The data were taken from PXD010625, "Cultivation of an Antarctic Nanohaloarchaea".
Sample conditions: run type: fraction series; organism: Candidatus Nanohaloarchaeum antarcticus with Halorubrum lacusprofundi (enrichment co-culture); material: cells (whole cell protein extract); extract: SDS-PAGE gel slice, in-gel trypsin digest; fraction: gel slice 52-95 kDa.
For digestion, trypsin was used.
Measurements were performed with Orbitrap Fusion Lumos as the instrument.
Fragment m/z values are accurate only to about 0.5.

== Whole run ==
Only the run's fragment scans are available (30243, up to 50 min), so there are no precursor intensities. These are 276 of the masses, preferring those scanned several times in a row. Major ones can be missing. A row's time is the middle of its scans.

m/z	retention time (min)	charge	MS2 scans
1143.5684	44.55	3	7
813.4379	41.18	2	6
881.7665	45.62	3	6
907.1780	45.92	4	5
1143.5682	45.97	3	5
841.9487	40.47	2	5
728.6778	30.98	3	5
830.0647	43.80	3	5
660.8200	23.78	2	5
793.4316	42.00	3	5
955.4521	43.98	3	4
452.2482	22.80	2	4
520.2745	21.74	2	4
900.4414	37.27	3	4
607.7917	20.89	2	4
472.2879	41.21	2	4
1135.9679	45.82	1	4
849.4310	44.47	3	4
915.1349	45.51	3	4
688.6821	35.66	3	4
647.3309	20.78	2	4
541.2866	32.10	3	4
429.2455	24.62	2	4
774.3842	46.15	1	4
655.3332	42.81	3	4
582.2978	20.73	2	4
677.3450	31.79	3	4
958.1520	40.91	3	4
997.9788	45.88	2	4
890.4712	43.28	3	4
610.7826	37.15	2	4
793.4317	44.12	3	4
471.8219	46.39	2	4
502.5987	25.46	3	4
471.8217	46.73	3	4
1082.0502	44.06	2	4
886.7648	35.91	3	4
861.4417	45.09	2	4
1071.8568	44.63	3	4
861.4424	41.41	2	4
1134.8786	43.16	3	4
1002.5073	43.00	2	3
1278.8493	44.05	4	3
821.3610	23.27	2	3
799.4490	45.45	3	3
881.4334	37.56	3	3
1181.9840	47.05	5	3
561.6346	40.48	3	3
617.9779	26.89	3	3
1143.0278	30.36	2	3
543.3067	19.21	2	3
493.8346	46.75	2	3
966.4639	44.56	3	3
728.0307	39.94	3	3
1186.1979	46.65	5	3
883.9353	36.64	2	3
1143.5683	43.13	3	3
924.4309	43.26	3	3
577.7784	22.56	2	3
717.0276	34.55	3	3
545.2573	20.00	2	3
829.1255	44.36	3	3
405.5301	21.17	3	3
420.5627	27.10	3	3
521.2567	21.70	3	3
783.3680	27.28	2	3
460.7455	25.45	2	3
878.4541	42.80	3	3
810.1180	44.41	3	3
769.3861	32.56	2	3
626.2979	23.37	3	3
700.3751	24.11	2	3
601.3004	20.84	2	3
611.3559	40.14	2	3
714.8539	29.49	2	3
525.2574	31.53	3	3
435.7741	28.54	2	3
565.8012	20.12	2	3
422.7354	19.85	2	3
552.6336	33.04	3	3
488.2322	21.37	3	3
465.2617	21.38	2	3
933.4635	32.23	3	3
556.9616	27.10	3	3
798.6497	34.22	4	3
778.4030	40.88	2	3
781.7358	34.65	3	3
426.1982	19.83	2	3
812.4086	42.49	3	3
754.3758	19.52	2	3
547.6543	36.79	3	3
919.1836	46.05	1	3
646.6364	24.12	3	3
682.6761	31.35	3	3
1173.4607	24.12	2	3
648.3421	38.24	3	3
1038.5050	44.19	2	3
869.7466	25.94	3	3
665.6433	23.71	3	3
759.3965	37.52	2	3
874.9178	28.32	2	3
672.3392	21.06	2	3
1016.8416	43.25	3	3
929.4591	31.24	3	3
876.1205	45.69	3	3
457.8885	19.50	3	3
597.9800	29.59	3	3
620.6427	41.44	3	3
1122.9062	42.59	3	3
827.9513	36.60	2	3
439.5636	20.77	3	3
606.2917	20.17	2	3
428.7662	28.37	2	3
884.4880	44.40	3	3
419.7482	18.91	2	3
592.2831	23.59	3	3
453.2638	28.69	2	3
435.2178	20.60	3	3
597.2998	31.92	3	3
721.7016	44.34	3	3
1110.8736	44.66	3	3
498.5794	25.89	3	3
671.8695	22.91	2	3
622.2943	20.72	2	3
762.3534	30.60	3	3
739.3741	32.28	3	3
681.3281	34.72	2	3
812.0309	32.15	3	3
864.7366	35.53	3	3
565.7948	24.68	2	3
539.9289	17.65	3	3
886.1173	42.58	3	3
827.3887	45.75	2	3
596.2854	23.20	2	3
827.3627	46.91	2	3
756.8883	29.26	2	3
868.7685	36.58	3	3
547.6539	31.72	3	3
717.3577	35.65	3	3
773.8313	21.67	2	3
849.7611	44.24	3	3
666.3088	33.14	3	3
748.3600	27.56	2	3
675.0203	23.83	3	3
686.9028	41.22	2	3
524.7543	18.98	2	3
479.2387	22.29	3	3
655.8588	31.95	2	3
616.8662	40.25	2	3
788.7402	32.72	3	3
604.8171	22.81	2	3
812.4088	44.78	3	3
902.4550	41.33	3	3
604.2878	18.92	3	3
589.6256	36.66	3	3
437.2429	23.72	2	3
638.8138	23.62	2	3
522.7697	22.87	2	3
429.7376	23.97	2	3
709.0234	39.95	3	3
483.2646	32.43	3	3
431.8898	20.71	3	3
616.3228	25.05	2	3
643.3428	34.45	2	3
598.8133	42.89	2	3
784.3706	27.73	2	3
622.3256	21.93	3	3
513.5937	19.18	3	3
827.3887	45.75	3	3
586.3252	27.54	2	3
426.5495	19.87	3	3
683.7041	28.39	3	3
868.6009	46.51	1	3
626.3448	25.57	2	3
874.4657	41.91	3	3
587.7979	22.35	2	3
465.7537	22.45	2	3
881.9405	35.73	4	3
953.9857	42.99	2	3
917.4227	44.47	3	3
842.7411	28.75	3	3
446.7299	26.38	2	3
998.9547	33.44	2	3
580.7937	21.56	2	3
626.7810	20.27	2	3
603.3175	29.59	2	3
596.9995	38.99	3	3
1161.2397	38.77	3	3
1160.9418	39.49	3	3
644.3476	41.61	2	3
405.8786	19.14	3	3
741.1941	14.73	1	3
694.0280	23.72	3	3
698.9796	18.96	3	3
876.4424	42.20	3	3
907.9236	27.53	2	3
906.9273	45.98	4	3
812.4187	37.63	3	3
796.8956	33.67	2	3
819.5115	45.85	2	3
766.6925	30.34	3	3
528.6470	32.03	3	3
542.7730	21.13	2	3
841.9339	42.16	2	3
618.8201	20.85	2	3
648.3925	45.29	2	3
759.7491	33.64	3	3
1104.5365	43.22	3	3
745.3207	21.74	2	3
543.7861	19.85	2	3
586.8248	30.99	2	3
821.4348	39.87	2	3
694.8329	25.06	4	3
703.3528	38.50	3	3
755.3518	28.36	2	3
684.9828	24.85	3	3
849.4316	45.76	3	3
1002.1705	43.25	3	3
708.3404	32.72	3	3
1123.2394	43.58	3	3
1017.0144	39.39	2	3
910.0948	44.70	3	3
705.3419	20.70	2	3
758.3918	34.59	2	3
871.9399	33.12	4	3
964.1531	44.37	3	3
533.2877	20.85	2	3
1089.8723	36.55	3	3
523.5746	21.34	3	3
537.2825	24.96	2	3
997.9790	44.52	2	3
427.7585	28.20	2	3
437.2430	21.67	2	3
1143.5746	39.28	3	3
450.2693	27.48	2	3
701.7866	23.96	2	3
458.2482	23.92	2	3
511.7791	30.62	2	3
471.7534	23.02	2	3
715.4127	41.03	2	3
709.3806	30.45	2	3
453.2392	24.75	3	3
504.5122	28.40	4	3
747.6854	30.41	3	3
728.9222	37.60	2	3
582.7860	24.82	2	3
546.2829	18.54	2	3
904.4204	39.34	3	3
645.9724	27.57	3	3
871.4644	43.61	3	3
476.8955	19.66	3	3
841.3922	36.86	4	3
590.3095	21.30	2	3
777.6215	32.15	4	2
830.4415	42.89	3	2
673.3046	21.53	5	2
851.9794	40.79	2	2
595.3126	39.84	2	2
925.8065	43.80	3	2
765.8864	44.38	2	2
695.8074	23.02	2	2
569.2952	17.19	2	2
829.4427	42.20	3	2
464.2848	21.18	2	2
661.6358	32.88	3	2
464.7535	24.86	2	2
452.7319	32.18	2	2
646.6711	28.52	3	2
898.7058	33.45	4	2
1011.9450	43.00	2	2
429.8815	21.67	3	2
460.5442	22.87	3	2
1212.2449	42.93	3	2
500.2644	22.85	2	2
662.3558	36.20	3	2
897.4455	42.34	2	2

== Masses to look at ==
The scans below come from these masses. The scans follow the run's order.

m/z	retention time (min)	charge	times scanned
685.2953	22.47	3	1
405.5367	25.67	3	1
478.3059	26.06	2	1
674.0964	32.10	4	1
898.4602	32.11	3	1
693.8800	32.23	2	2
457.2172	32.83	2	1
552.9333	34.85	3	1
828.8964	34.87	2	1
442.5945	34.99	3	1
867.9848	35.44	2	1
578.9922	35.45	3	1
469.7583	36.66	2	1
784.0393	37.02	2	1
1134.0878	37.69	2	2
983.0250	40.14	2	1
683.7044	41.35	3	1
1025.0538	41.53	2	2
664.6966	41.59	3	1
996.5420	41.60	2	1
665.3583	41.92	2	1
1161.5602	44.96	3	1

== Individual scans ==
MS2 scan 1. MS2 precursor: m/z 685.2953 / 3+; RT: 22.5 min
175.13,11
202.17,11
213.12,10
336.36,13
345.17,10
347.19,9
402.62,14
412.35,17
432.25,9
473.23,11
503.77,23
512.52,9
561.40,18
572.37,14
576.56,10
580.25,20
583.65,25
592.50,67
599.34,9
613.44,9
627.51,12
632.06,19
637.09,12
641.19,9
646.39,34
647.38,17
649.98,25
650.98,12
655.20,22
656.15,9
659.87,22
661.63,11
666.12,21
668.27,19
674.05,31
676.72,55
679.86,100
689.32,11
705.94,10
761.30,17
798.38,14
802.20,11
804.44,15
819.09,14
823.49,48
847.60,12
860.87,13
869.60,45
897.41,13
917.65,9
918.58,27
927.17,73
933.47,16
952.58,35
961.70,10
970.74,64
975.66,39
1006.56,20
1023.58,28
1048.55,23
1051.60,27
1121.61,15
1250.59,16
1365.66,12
Fragment annotation:
y(1): 175.13
y(3): 432.25
y(6): 804.44
y(8): 1006.56
y(8)^2: 503.77
y(9): 1121.61
y(12)^2: 761.30
y(13)^2: 819.09
y(14)^2: 869.60
y(14)^3: 580.25
y(15)^2: 927.17
y(16)^2: 970.74
b(2): 202.17
b(7): 802.20
b(8): 933.47
b(9): 1048.55
b(11): 1250.59
b(6)^2 or y(5)^2: 345.17
y(4) or y(9)^2: 561.40
y(5) or b(6): 689.32
y(11) or b(12): 1365.66
Putative peptide: NSDTDRIMDSDDQEKER
Confidence in the match: 99%
Alternative assignments: none found

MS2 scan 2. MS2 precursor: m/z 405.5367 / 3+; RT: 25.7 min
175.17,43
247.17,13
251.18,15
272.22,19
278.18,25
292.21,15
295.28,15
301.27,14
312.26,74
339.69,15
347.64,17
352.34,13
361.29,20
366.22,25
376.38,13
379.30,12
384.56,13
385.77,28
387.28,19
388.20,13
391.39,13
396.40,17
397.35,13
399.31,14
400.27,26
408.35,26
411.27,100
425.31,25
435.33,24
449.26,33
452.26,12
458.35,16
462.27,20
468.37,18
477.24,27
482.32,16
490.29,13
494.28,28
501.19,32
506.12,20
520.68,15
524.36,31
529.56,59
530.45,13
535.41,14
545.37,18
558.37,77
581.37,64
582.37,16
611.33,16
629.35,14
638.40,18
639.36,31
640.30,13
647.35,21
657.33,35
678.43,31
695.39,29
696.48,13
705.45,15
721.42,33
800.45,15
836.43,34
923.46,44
Fragment annotation:
y(1): 175.17
y(2): 312.26
y(3): 411.27
y(4): 558.37
y(5): 721.42
y(6): 836.43
y(7): 923.46
y(7)^2: 462.27
b(2): 292.21
b(3): 379.30
b(4): 494.28
b(5): 657.33
b(7)^2: 452.26
b(5)-18: 639.36
y(5)^2 or b(3)-18: 361.29
b(5)-18 isotope: 640.30
Putative peptide: KYSDYFVHR
Confidence in the match: 99%
Alternative assignments: none found

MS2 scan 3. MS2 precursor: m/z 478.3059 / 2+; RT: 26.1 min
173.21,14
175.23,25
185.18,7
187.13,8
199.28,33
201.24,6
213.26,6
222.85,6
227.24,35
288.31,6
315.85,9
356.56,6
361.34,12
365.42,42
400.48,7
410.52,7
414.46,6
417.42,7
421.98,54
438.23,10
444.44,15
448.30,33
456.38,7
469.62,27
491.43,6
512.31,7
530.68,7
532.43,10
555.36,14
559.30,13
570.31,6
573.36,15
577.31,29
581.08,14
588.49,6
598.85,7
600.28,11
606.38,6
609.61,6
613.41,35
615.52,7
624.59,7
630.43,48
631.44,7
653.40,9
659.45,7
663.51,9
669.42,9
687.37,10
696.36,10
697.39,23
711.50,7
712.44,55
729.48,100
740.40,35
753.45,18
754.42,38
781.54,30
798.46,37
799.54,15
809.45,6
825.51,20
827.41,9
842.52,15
Fragment annotation:
y(1): 175.23
y(3): 444.44
y(4): 573.36
y(5): 630.43
y(5)^2: 315.85
y(6): 729.48
y(6)^2: 365.42
y(7): 842.52
y(7)^2: 421.98
b(2): 227.24
b(5): 512.31
b(7): 781.54
y(4)-18: 555.36
y(6)-18: 711.50
y(7)-17: 825.51
a(2): 199.28
parent-18^2: 469.62
y(5) isotope: 631.44
Putative peptide: ILVGEIRR
Confidence in the match: 90%
Alternative assignments: none found

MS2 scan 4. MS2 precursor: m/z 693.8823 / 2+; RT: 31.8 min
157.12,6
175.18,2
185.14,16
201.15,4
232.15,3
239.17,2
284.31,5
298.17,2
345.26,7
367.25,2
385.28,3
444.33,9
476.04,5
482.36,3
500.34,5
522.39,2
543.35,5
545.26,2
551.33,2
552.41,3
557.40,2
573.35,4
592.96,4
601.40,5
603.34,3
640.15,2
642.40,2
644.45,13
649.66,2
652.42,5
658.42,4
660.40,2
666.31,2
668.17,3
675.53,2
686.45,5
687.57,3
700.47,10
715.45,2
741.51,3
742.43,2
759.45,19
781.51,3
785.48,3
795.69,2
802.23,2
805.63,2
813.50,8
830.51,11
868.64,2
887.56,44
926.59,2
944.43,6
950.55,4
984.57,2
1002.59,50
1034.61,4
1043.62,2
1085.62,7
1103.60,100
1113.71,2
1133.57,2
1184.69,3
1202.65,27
Fragment annotation:
y(1): 175.18
y(2): 232.15
y(3): 345.26
y(4): 444.33
y(5): 543.35
y(6): 644.45
y(7): 759.45
y(8): 830.51
y(9): 887.56
y(10): 1002.59
y(11): 1103.60
y(11)^2: 552.41
y(12): 1202.65
y(13)^2: 658.42
b(2): 185.14
b(3): 284.31
b(4): 385.28
b(5): 500.34
b(6): 557.40
y(7)-18: 741.51
y(8)-17: 813.50
y(10)-18: 984.57
y(11)-18: 1085.62
b(4)-18: 367.25
b(5)-18: 482.36
a(8): 715.45
Putative peptide: ALVTDGADTVVLGR
Confidence in the match: 99%
Alternative assignments: none found

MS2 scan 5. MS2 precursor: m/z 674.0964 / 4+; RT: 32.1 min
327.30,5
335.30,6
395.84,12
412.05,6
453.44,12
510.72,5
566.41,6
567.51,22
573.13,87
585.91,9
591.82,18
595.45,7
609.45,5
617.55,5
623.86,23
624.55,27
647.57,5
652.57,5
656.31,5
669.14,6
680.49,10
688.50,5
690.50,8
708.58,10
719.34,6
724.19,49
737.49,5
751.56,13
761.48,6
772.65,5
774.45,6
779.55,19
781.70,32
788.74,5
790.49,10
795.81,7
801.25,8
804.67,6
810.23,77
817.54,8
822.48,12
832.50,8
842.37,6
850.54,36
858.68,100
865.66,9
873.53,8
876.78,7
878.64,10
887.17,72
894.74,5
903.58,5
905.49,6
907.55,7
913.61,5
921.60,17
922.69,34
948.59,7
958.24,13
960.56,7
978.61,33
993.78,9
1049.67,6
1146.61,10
Fragment annotation:
y(2): 335.30
y(6): 790.49
y(6)^2: 395.84
y(7): 905.49
y(7)^2: 453.44
y(10)^2: 623.86
y(13)^2: 781.70
y(14)^2: 810.23
y(15)^2: 858.68
y(16)^2: 887.17
y(16)^3: 591.82
y(17)^2: 922.69
y(18)^2: 958.24
y(19)^2: 993.78
y(25)^3: 865.66
b(6): 595.45
b(7): 708.58
b(8): 779.55
b(9): 850.54
b(10): 921.60
b(11): 978.61
b(14)^2: 624.55
b(7)-18: 690.50
b(8)-18: 761.48
b(9)-18: 832.50
b(10)-18: 903.58
b(11)-18: 960.56
a(7): 680.49
a(8): 751.56
y(12)^2 or b(16)^2: 724.19
Putative peptide: VGLTHSIAAAGPGDTVLLDDGRIEC[Carbamidomethyl]R
Confidence in the match: 99%
Alternative assignments: none found

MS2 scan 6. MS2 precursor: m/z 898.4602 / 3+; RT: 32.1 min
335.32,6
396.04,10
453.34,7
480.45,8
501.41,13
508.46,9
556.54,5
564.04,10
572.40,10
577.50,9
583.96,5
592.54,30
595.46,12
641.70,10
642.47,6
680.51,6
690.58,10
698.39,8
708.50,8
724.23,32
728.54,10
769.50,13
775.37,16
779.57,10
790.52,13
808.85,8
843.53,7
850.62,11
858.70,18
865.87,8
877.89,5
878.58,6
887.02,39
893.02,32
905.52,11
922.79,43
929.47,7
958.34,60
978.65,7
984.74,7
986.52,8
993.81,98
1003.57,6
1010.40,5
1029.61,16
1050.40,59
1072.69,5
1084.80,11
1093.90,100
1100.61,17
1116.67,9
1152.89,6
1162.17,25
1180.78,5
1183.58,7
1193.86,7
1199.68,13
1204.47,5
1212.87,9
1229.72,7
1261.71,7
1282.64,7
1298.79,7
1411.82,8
Same neutral mass as scan 5, at another charge and at about the same time. Recurring here: that scan's y(7), y(7)^2, y(15)^2, y(16)^2, y(17)^2, y(18)^2, y(19)^2 and y(25)^3.
Fragment annotation:
y(2): 335.32
y(6): 790.52
y(6)^2: 396.04
y(7): 905.52
y(7)^2: 453.34
y(15)^2: 858.70
y(16)^2: 887.02
y(17)^2: 922.79
y(18)^2: 958.34
y(19)^2: 993.81
y(20)^2: 1050.40
y(21)^2: 1093.90
y(22)^2: 1162.17
y(22)^3: 775.37
y(23)^2: 1212.87
y(23)^3: 808.85
y(25)^3: 865.87
b(5): 508.46
b(6): 595.46
b(7): 708.50
b(8): 779.57
b(9): 850.62
b(11): 978.65
y(8)-17: 1003.57
y(9)-17: 1116.67
y(19)-18^2: 984.74
y(21)-18^2: 1084.80
b(7)-18: 690.58
a(5): 480.45
a(7): 680.51
y(4) or b(6)-18: 577.50
y(12)^2 or b(16)^2: 724.23
Putative peptide: VGLTHSIAAAGPGDTVLLDDGRIEC[Carbamidomethyl]R
Confidence in the match: 99%
Alternative assignments: none found

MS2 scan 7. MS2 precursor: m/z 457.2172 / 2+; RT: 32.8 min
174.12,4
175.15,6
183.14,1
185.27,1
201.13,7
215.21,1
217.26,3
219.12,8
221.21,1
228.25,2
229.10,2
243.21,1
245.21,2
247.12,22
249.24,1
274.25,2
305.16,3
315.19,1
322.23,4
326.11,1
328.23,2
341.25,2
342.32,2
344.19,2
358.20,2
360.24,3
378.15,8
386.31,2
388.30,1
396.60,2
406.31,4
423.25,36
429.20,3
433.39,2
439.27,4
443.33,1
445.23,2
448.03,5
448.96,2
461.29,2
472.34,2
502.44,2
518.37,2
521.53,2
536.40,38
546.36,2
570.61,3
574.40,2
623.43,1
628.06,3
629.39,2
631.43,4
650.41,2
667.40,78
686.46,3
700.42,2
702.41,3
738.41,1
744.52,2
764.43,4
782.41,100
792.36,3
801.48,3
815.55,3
Fragment annotation:
y(1): 175.15
y(2): 322.23
y(3): 423.25
y(4): 536.40
y(5): 667.40
y(6): 782.41
b(2): 247.12
b(3): 378.15
y(2)-17: 305.16
y(3)-17: 406.31
y(5)-17: 650.41
y(6)-18: 764.43
b(2)-18: 229.10
b(3)-18: 360.24
a(2): 219.12
Putative peptide: MDMITFR
Confidence in the match: 99%
Alternative assignments: none found

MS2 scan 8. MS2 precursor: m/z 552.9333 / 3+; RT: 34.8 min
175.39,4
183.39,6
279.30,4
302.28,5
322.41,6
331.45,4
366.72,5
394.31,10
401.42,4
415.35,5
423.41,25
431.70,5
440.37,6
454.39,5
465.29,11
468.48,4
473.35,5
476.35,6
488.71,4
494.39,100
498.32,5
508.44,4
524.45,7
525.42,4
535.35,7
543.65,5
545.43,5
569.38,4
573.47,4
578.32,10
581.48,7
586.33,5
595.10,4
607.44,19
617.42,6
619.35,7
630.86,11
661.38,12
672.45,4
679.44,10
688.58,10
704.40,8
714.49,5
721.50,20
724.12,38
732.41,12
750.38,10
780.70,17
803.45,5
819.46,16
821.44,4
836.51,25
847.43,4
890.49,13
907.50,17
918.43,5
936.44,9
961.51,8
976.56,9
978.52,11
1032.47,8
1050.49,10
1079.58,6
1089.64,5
Fragment annotation:
y(2): 322.41
y(3): 423.41
y(4): 494.39
y(5): 607.44
y(6): 721.50
y(7): 836.51
y(8): 907.50
y(8)^2: 454.39
y(9): 978.52
y(10): 1079.58
b(2): 279.30
b(3): 394.31
b(4): 465.29
b(5): 578.32
b(6): 679.44
b(7): 750.38
b(8): 821.44
b(9): 936.44
b(10): 1050.49
y(4)-18: 476.35
y(7)-17: 819.46
y(8)-17: 890.49
y(9)-17: 961.51
b(6)-18: 661.38
b(7)-18: 732.41
b(7)-18^2: 366.72
b(8)-18: 803.45
b(9)-18: 918.43
b(10)-18: 1032.47
Putative peptide: YDDALTAADNIATFR
Confidence in the match: 99%
Alternative assignments: none found

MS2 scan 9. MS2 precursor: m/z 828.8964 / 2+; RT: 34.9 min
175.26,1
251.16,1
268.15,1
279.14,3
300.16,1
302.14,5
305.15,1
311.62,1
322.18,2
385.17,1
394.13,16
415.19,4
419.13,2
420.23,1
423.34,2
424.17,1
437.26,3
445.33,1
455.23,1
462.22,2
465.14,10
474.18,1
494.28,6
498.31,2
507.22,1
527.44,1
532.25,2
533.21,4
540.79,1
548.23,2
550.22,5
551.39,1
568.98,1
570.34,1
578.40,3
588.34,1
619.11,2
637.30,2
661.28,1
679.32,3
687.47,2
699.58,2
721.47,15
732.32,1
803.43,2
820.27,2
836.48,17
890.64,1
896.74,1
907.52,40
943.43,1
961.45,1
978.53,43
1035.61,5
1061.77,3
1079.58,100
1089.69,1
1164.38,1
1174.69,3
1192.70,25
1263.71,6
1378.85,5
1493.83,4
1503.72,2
The same neutral mass as scan 8, at another charge and at about the same time. The peaks in common include that scan's y(2), y(3), y(4), y(6), y(7), y(8), y(9) and y(10).
Fragment annotation:
y(2): 322.18
y(3): 423.34
y(4): 494.28
y(6): 721.47
y(7): 836.48
y(8): 907.52
y(9): 978.53
y(10): 1079.58
y(11): 1192.70
y(12): 1263.71
y(13): 1378.85
y(14): 1493.83
b(2): 279.14
b(3): 394.13
b(4): 465.14
b(5): 578.40
b(6): 679.32
y(11)-18: 1174.69
a(4): 437.26
a(5): 550.22
Putative peptide: YDDALTAADNIATFR
Confidence in the match: 99%
Alternative assignments: none found

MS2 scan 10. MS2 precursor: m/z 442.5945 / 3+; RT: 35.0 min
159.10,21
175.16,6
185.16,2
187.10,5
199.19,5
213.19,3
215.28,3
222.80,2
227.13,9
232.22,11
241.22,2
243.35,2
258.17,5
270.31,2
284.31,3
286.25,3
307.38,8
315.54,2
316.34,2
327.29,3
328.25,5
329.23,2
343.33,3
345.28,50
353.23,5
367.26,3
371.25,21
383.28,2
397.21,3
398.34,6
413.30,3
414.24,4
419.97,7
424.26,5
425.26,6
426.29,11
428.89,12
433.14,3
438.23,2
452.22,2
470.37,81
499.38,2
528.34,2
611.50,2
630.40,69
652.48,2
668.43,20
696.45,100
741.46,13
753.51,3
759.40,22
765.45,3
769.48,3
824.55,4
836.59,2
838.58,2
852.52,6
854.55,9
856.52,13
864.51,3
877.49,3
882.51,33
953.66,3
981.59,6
Fragment annotation:
y(1): 175.16
y(2): 232.22
y(3): 345.28
y(5): 630.40
y(6): 759.40
y(7): 856.52
y(7)^2: 428.89
b(2): 270.31
b(3): 371.25
b(4): 470.37
b(5)^2: 284.31
b(6): 696.45
b(7): 882.51
b(8): 981.59
y(3)-18: 327.29
y(3)-17: 328.25
y(4)-18: 426.29
y(6)-18: 741.46
b(3)-18: 353.23
b(7)-18: 864.51
a(3): 343.33
a(6): 668.43
a(7): 854.55
immonium W: 159.10
Putative peptide: RLTVPEWVLGR
Confidence in the match: 99%
Alternative assignments: none found

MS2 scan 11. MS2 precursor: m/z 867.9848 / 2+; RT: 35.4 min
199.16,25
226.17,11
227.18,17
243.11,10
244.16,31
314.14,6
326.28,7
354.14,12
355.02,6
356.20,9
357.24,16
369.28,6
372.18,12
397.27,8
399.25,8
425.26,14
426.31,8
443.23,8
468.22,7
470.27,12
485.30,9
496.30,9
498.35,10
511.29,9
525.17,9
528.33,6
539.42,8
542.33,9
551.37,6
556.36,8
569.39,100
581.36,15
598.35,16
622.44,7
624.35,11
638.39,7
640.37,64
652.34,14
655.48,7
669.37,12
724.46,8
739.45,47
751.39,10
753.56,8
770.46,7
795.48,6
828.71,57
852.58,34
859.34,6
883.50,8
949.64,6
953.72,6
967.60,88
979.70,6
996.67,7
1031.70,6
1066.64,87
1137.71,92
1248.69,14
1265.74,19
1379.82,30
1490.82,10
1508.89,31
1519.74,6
Fragment annotation:
y(2): 244.16
y(3): 357.24
y(5): 569.39
y(6): 640.37
y(7): 739.45
y(8): 852.58
y(9): 967.60
y(10): 1066.64
y(11): 1137.71
y(12): 1265.74
y(13): 1379.82
y(14): 1508.89
b(2): 227.18
b(3): 356.20
b(4): 470.27
b(5): 598.35
b(6): 669.37
b(8): 883.50
b(9): 996.67
y(2)-18: 226.17
y(5)-18: 551.37
y(6)-18: 622.44
y(9)-18: 949.64
y(12)-17: 1248.69
y(12)-18^2: 624.35
y(14)-18: 1490.82
b(5)-17: 581.36
b(6)-17: 652.34
b(7)-17: 751.39
a(2): 199.16
Putative peptide: LIENQAVDIVAPDLPK
Confidence in the match: 99%
Alternative assignments: none found

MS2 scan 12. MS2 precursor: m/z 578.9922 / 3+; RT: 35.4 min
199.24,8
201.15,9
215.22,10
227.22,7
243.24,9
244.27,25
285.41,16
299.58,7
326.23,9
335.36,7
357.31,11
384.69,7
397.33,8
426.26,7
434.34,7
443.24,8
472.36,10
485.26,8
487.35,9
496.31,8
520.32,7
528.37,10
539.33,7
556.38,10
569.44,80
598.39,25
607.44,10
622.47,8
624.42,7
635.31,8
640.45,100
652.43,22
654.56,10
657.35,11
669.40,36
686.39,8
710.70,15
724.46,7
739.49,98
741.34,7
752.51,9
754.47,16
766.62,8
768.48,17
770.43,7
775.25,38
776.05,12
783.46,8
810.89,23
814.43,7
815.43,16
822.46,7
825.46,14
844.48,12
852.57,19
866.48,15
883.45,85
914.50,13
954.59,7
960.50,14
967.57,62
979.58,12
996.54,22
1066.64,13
Same neutral mass as scan 11, in a different charge state and at about the same time. Shared peaks include that scan's b(9), y(2), y(3), y(6), y(7), y(8), y(9) and y(10).
Fragment annotation:
y(2): 244.27
y(3): 357.31
y(4): 472.36
y(5)^2: 285.41
y(6): 640.45
y(7): 739.49
y(8): 852.57
y(9): 967.57
y(10): 1066.64
b(5): 598.39
b(6): 669.40
b(7): 768.48
b(8): 883.45
b(9): 996.54
b(6)-17: 652.43
b(8)-17: 866.48
b(9)-17: 979.58
b(10)-18^2: 539.33
a(2): 199.24
y(5) or y(11)^2: 569.44
Putative peptide: LIENQAVDIVAPDLPK
Confidence in the match: 99%
Alternative assignments: none found

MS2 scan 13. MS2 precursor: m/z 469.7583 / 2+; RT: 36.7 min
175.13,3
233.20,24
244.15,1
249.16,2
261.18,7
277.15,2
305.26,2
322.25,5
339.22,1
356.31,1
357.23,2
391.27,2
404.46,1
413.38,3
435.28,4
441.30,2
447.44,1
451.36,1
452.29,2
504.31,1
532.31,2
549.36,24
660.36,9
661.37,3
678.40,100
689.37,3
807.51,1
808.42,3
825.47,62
Fragment annotation:
y(1): 175.13
y(2): 322.25
y(3): 435.28
y(4): 549.36
y(5): 678.40
y(6): 825.47
y(6)^2: 413.38
b(2): 261.18
b(4): 504.31
y(5)-18: 660.36
y(6)-17: 808.42
a(2): 233.20
Putative peptide: LFENLFR
Confidence in the match: 99%
Alternative assignments: none found

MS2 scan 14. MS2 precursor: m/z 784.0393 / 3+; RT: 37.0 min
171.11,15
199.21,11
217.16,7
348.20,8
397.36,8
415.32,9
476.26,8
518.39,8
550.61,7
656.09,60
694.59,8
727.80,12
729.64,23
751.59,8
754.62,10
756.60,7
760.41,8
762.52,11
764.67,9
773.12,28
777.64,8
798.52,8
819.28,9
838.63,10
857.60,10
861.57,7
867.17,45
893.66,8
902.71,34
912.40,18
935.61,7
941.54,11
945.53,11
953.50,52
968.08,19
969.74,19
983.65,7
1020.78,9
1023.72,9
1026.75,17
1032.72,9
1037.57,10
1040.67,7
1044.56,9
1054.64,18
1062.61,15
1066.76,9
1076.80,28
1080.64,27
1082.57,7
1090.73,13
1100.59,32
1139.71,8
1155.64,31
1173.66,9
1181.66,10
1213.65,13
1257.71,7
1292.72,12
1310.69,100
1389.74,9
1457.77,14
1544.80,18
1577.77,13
Fragment annotation:
y(9): 953.50
y(10): 1100.59
y(11): 1213.65
y(12): 1310.69
y(12)^2: 656.09
y(13): 1457.77
y(13)^2: 729.64
y(14): 1544.80
y(14)^2: 773.12
y(15)^2: 838.63
y(16)^2: 867.17
y(17)^2: 902.71
y(18)^2: 968.08
y(19)^2: 1032.72
b(2): 199.21
b(4): 415.32
y(9)-18: 935.61
y(10)-18: 1082.57
y(12)-18: 1292.72
y(17)-18^2: 893.66
y(19)-18^2: 1023.72
b(4)-18: 397.36
a(2): 171.11
a(5): 518.39
Putative peptide: VVSEMAGMSFPIFPERGTAADH picked at isotope +1
Confidence in the match: 99%
Alternative assignments: none found

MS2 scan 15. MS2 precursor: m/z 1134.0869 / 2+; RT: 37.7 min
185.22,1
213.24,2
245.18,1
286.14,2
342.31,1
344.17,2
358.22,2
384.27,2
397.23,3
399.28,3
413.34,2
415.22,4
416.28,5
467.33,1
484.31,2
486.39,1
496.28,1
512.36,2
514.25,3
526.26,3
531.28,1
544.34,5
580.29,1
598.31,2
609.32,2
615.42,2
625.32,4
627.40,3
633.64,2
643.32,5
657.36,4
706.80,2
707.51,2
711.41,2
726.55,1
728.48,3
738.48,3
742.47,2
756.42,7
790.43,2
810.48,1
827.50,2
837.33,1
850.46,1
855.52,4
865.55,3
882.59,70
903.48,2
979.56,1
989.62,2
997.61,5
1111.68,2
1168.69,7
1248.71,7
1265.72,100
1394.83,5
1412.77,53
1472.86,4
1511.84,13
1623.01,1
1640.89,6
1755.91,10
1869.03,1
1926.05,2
Fragment annotation:
y(4): 416.28
y(5): 544.34
y(6): 657.36
y(8): 882.59
y(9): 997.61
y(10): 1111.68
y(11): 1168.69
y(12): 1265.72
y(12)^2: 633.64
y(13): 1412.77
y(14): 1511.84
y(15): 1640.89
y(16): 1755.91
b(2): 213.24
b(5): 512.36
b(6): 627.40
b(7): 756.42
b(8): 855.52
y(5)-18: 526.26
y(8)-17: 865.55
y(12)-17: 1248.71
y(13)-18: 1394.83
b(7)-18: 738.48
a(2): 185.22
a(5): 484.31
a(7): 728.48
Putative peptide: LVEGLDEVFPGNDPQLQGALR
Confidence in the match: 99%
Alternative assignments: none found

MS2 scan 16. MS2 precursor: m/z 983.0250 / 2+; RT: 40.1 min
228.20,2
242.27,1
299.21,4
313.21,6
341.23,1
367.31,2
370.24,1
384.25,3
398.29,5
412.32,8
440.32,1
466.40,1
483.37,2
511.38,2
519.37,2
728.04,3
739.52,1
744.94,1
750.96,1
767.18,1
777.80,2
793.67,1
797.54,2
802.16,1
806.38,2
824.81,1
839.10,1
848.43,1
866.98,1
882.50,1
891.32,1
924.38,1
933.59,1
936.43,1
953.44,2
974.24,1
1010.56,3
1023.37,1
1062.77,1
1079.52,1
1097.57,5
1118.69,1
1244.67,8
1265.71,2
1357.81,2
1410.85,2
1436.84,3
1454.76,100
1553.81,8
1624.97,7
Fragment annotation:
y(5): 519.37
y(8): 806.38
y(9): 953.44
y(10): 1010.56
y(11): 1097.57
y(12): 1244.67
y(13): 1357.81
y(14): 1454.76
y(14)^2: 728.04
y(15): 1553.81
y(16): 1624.97
b(3): 228.20
b(5): 412.32
b(6): 511.38
y(14)-18: 1436.84
a(4): 313.21
a(5): 384.25
Putative peptide: VGAIAVPIFSGFGTEATATR
Confidence in the match: 99%
Alternative assignments: none found

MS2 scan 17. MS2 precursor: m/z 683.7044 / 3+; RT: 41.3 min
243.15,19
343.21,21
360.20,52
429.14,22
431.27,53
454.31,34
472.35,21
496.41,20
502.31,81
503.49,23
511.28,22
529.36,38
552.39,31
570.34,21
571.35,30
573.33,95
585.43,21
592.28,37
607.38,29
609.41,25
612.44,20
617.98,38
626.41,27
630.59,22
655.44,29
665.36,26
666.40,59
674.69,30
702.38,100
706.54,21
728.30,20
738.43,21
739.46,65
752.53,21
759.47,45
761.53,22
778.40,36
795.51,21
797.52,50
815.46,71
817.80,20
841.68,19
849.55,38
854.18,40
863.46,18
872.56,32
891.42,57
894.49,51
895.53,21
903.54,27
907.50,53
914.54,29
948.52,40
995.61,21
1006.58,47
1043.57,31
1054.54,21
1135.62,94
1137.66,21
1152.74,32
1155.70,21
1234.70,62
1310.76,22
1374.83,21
Fragment annotation:
y(3): 360.20
y(4): 431.27
y(5): 502.31
y(6): 573.33
y(7): 702.38
y(8): 815.46
y(9): 914.54
y(10): 1043.57
y(12)^2: 607.38
y(13): 1310.76
y(17)^2: 854.18
b(3): 343.21
b(5): 529.36
b(6): 626.41
b(7): 739.46
b(9): 907.50
b(10): 1006.58
b(11): 1135.62
b(12): 1234.70
b(12)^2: 617.98
b(13)^2: 674.69
b(5)-18: 511.28
b(13)-18^2: 665.36
y(5) isotope: 503.49
Putative peptide: [Carbamidomethyl]-ALTGEPLPAVEVLEAAAGRQ
Confidence in the match: 65%
Alternative assignments: ALTGE[Carbamidomethyl]PLPAVEVLEAAAGRQ [5%]

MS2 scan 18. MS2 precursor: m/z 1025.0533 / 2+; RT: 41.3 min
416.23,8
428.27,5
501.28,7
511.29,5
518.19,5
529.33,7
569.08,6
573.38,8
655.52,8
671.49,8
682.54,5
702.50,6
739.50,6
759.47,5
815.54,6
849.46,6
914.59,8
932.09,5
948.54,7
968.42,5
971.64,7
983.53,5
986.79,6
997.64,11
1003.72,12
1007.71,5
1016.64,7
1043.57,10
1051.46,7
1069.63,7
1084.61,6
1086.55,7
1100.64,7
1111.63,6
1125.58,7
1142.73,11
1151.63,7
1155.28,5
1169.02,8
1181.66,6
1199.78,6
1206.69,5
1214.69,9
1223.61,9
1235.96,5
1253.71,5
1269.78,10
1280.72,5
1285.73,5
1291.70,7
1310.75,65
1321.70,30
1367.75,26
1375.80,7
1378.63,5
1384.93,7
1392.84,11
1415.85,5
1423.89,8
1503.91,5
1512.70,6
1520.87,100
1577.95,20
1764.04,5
Fragment annotation: nothing assigned
Putative peptide: unidentified

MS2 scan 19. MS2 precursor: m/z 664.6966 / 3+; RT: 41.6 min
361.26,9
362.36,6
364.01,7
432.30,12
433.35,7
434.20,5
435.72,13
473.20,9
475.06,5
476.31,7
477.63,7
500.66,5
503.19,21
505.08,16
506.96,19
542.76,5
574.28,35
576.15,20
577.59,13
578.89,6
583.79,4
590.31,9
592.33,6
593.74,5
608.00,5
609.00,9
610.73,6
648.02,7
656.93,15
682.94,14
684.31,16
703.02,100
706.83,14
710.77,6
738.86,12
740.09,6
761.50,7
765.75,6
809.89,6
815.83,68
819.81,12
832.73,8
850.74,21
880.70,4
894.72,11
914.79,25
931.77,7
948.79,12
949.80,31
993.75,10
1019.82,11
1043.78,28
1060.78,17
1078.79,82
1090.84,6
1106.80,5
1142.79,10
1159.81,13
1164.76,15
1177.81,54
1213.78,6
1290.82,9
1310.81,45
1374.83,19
Fragment annotation:
y(8): 815.83
y(9): 914.79
y(10): 1043.78
y(11): 1142.79
y(12): 1213.78
y(13): 1310.81
b(9): 850.74
b(10): 949.80
b(11): 1078.79
b(12): 1177.81
b(13): 1290.82
b(14)^2: 710.77
b(9)-18: 832.73
b(10)-18: 931.77
b(11)-18: 1060.78
b(12)-18: 1159.81
Putative peptide: ALTGEPLPAVEVLEAAAGRQ
Confidence in the match: 90%
Alternative assignments: none found

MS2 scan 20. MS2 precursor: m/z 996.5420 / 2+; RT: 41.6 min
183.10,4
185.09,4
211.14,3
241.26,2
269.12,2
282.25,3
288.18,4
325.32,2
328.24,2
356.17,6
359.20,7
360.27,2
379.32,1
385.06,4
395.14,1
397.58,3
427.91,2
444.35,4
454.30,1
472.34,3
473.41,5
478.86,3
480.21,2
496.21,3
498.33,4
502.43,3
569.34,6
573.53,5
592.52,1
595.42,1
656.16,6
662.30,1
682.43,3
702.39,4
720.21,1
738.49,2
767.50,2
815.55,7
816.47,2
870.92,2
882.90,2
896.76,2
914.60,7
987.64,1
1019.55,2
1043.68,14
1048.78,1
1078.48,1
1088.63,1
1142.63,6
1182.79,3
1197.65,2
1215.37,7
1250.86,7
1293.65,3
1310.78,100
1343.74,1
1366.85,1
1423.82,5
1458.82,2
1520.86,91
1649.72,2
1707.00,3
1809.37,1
Same neutral mass as scan 19, at another charge and at about the same time. Shared peaks include that scan's y(8), y(9), y(10), y(11) and y(13).
Fragment annotation:
y(5): 502.43
y(6): 573.53
y(7): 702.39
y(8): 815.55
y(9): 914.60
y(10): 1043.68
y(11): 1142.63
y(13): 1310.78
y(13)^2: 656.16
y(14): 1423.82
y(15): 1520.86
y(17): 1707.00
b(2): 185.09
b(5): 472.34
b(6): 569.34
b(7): 682.43
y(13)-17: 1293.65
b(4)-18: 325.32
b(5)-18: 454.30
a(5): 444.35
y(8) isotope: 816.47
Putative peptide: ALTGEPLPAVEVLEAAAGRQ
Confidence in the match: 99%
Alternative assignments: none found

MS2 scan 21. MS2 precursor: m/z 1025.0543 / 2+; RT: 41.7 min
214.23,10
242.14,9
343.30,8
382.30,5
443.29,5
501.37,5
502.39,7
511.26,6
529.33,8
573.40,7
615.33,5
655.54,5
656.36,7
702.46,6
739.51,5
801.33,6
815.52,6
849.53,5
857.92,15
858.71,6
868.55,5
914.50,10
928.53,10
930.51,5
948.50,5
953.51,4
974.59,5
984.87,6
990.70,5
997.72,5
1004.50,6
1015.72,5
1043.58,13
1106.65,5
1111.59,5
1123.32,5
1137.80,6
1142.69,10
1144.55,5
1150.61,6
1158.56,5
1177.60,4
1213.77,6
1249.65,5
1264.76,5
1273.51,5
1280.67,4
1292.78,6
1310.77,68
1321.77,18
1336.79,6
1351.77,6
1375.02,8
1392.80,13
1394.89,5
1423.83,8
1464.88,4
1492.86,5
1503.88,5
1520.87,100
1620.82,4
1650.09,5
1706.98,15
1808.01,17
Relative to scan 20, this peptide measures about 57.02 Da heavier. Recurring here: that scan's y(8), y(9), y(10), y(11), y(13), y(14), y(15) and y(17). Moved by the same mass: that scan's b(2) to 242.14, b(5) to 529.33, b(7) to 739.51.
Fragment annotation:
y(5): 502.39
y(6): 573.40
y(7): 702.46
y(8): 815.52
y(9): 914.50
y(10): 1043.58
y(11): 1142.69
y(12): 1213.77
y(13): 1310.77
y(14): 1423.83
y(15): 1520.87
y(16): 1650.09
y(17): 1706.98
y(18): 1808.01
b(2): 242.14
b(3): 343.30
b(5): 529.33
b(7): 739.51
y(13)-18: 1292.78
y(15)-17: 1503.88
b(4)-18: 382.30
b(5)-18: 511.26
a(2): 214.23
a(5): 501.37
Putative peptide: [Carbamidomethyl]-ALTGEPLPAVEVLEAAAGRQ
Confidence in the match: 70%
Alternative assignments: none found

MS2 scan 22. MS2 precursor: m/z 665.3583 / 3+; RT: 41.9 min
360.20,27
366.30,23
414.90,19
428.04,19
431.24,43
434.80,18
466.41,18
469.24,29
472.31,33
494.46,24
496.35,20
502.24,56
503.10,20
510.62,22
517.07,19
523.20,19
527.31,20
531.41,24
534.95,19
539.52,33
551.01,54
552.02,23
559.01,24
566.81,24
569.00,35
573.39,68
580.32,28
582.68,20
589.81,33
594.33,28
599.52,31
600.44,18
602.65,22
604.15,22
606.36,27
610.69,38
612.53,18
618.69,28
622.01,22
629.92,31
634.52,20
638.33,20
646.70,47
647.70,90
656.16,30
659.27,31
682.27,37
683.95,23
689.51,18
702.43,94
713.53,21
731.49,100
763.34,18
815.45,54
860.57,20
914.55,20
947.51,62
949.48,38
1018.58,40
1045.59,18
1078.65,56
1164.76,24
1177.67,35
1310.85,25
Fragment annotation:
y(3): 360.20
y(4): 431.24
y(5): 502.24
y(6): 573.39
y(7): 702.43
y(8): 815.45
y(9): 914.55
y(13): 1310.85
y(13)^2: 656.16
b(5): 472.31
b(7): 682.27
b(10): 949.48
b(11): 1078.65
b(12): 1177.67
b(12)^2: 589.81
b(10)-18^2: 466.41
b(12)-18^2: 580.32
y(5) isotope: 503.10
Putative peptide: ALTGEPLPAVEVLEAAAGRQ picked at isotope +2
Confidence in the match: 90%
Alternative assignments: none found

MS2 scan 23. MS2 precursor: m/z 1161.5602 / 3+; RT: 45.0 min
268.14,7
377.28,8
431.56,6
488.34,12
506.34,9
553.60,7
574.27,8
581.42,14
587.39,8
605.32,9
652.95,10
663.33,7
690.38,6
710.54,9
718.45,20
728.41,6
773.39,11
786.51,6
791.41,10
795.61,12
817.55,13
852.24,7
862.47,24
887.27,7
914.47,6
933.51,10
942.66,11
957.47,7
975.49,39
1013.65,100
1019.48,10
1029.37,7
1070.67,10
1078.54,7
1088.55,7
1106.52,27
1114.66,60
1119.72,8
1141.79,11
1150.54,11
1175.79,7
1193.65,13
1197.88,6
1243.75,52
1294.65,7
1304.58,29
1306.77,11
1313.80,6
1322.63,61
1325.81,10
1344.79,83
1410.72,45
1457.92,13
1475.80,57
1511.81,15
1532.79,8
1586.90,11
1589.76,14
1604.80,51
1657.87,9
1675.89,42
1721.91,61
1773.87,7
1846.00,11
Fragment annotation: nothing assigned
Putative peptide: not identified

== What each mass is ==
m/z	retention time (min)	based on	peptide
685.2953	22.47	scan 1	NSDTDRIMDSDDQEKER
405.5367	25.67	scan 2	KYSDYFVHR
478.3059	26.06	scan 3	ILVGEIRR
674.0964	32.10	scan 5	VGLTHSIAAAGPGDTVLLDDGRIEC[Carbamidomethyl]R
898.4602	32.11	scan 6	VGLTHSIAAAGPGDTVLLDDGRIEC[Carbamidomethyl]R
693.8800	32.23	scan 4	ALVTDGADTVVLGR
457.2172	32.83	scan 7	MDMITFR
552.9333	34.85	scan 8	YDDALTAADNIATFR
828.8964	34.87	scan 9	YDDALTAADNIATFR
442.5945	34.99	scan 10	RLTVPEWVLGR
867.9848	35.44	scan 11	LIENQAVDIVAPDLPK
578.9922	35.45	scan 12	LIENQAVDIVAPDLPK
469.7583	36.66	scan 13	LFENLFR
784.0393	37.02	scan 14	VVSEMAGMSFPIFPERGTAADH picked at isotope +1
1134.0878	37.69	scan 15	LVEGLDEVFPGNDPQLQGALR
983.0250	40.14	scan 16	VGAIAVPIFSGFGTEATATR
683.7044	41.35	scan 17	[Carbamidomethyl]-ALTGEPLPAVEVLEAAAGRQ (uncertain)
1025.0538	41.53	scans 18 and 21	[Carbamidomethyl]-ALTGEPLPAVEVLEAAAGRQ (uncertain)
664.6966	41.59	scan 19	ALTGEPLPAVEVLEAAAGRQ
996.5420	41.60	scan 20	ALTGEPLPAVEVLEAAAGRQ
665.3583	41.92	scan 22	ALTGEPLPAVEVLEAAAGRQ picked at isotope +2
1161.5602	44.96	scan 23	unlabelled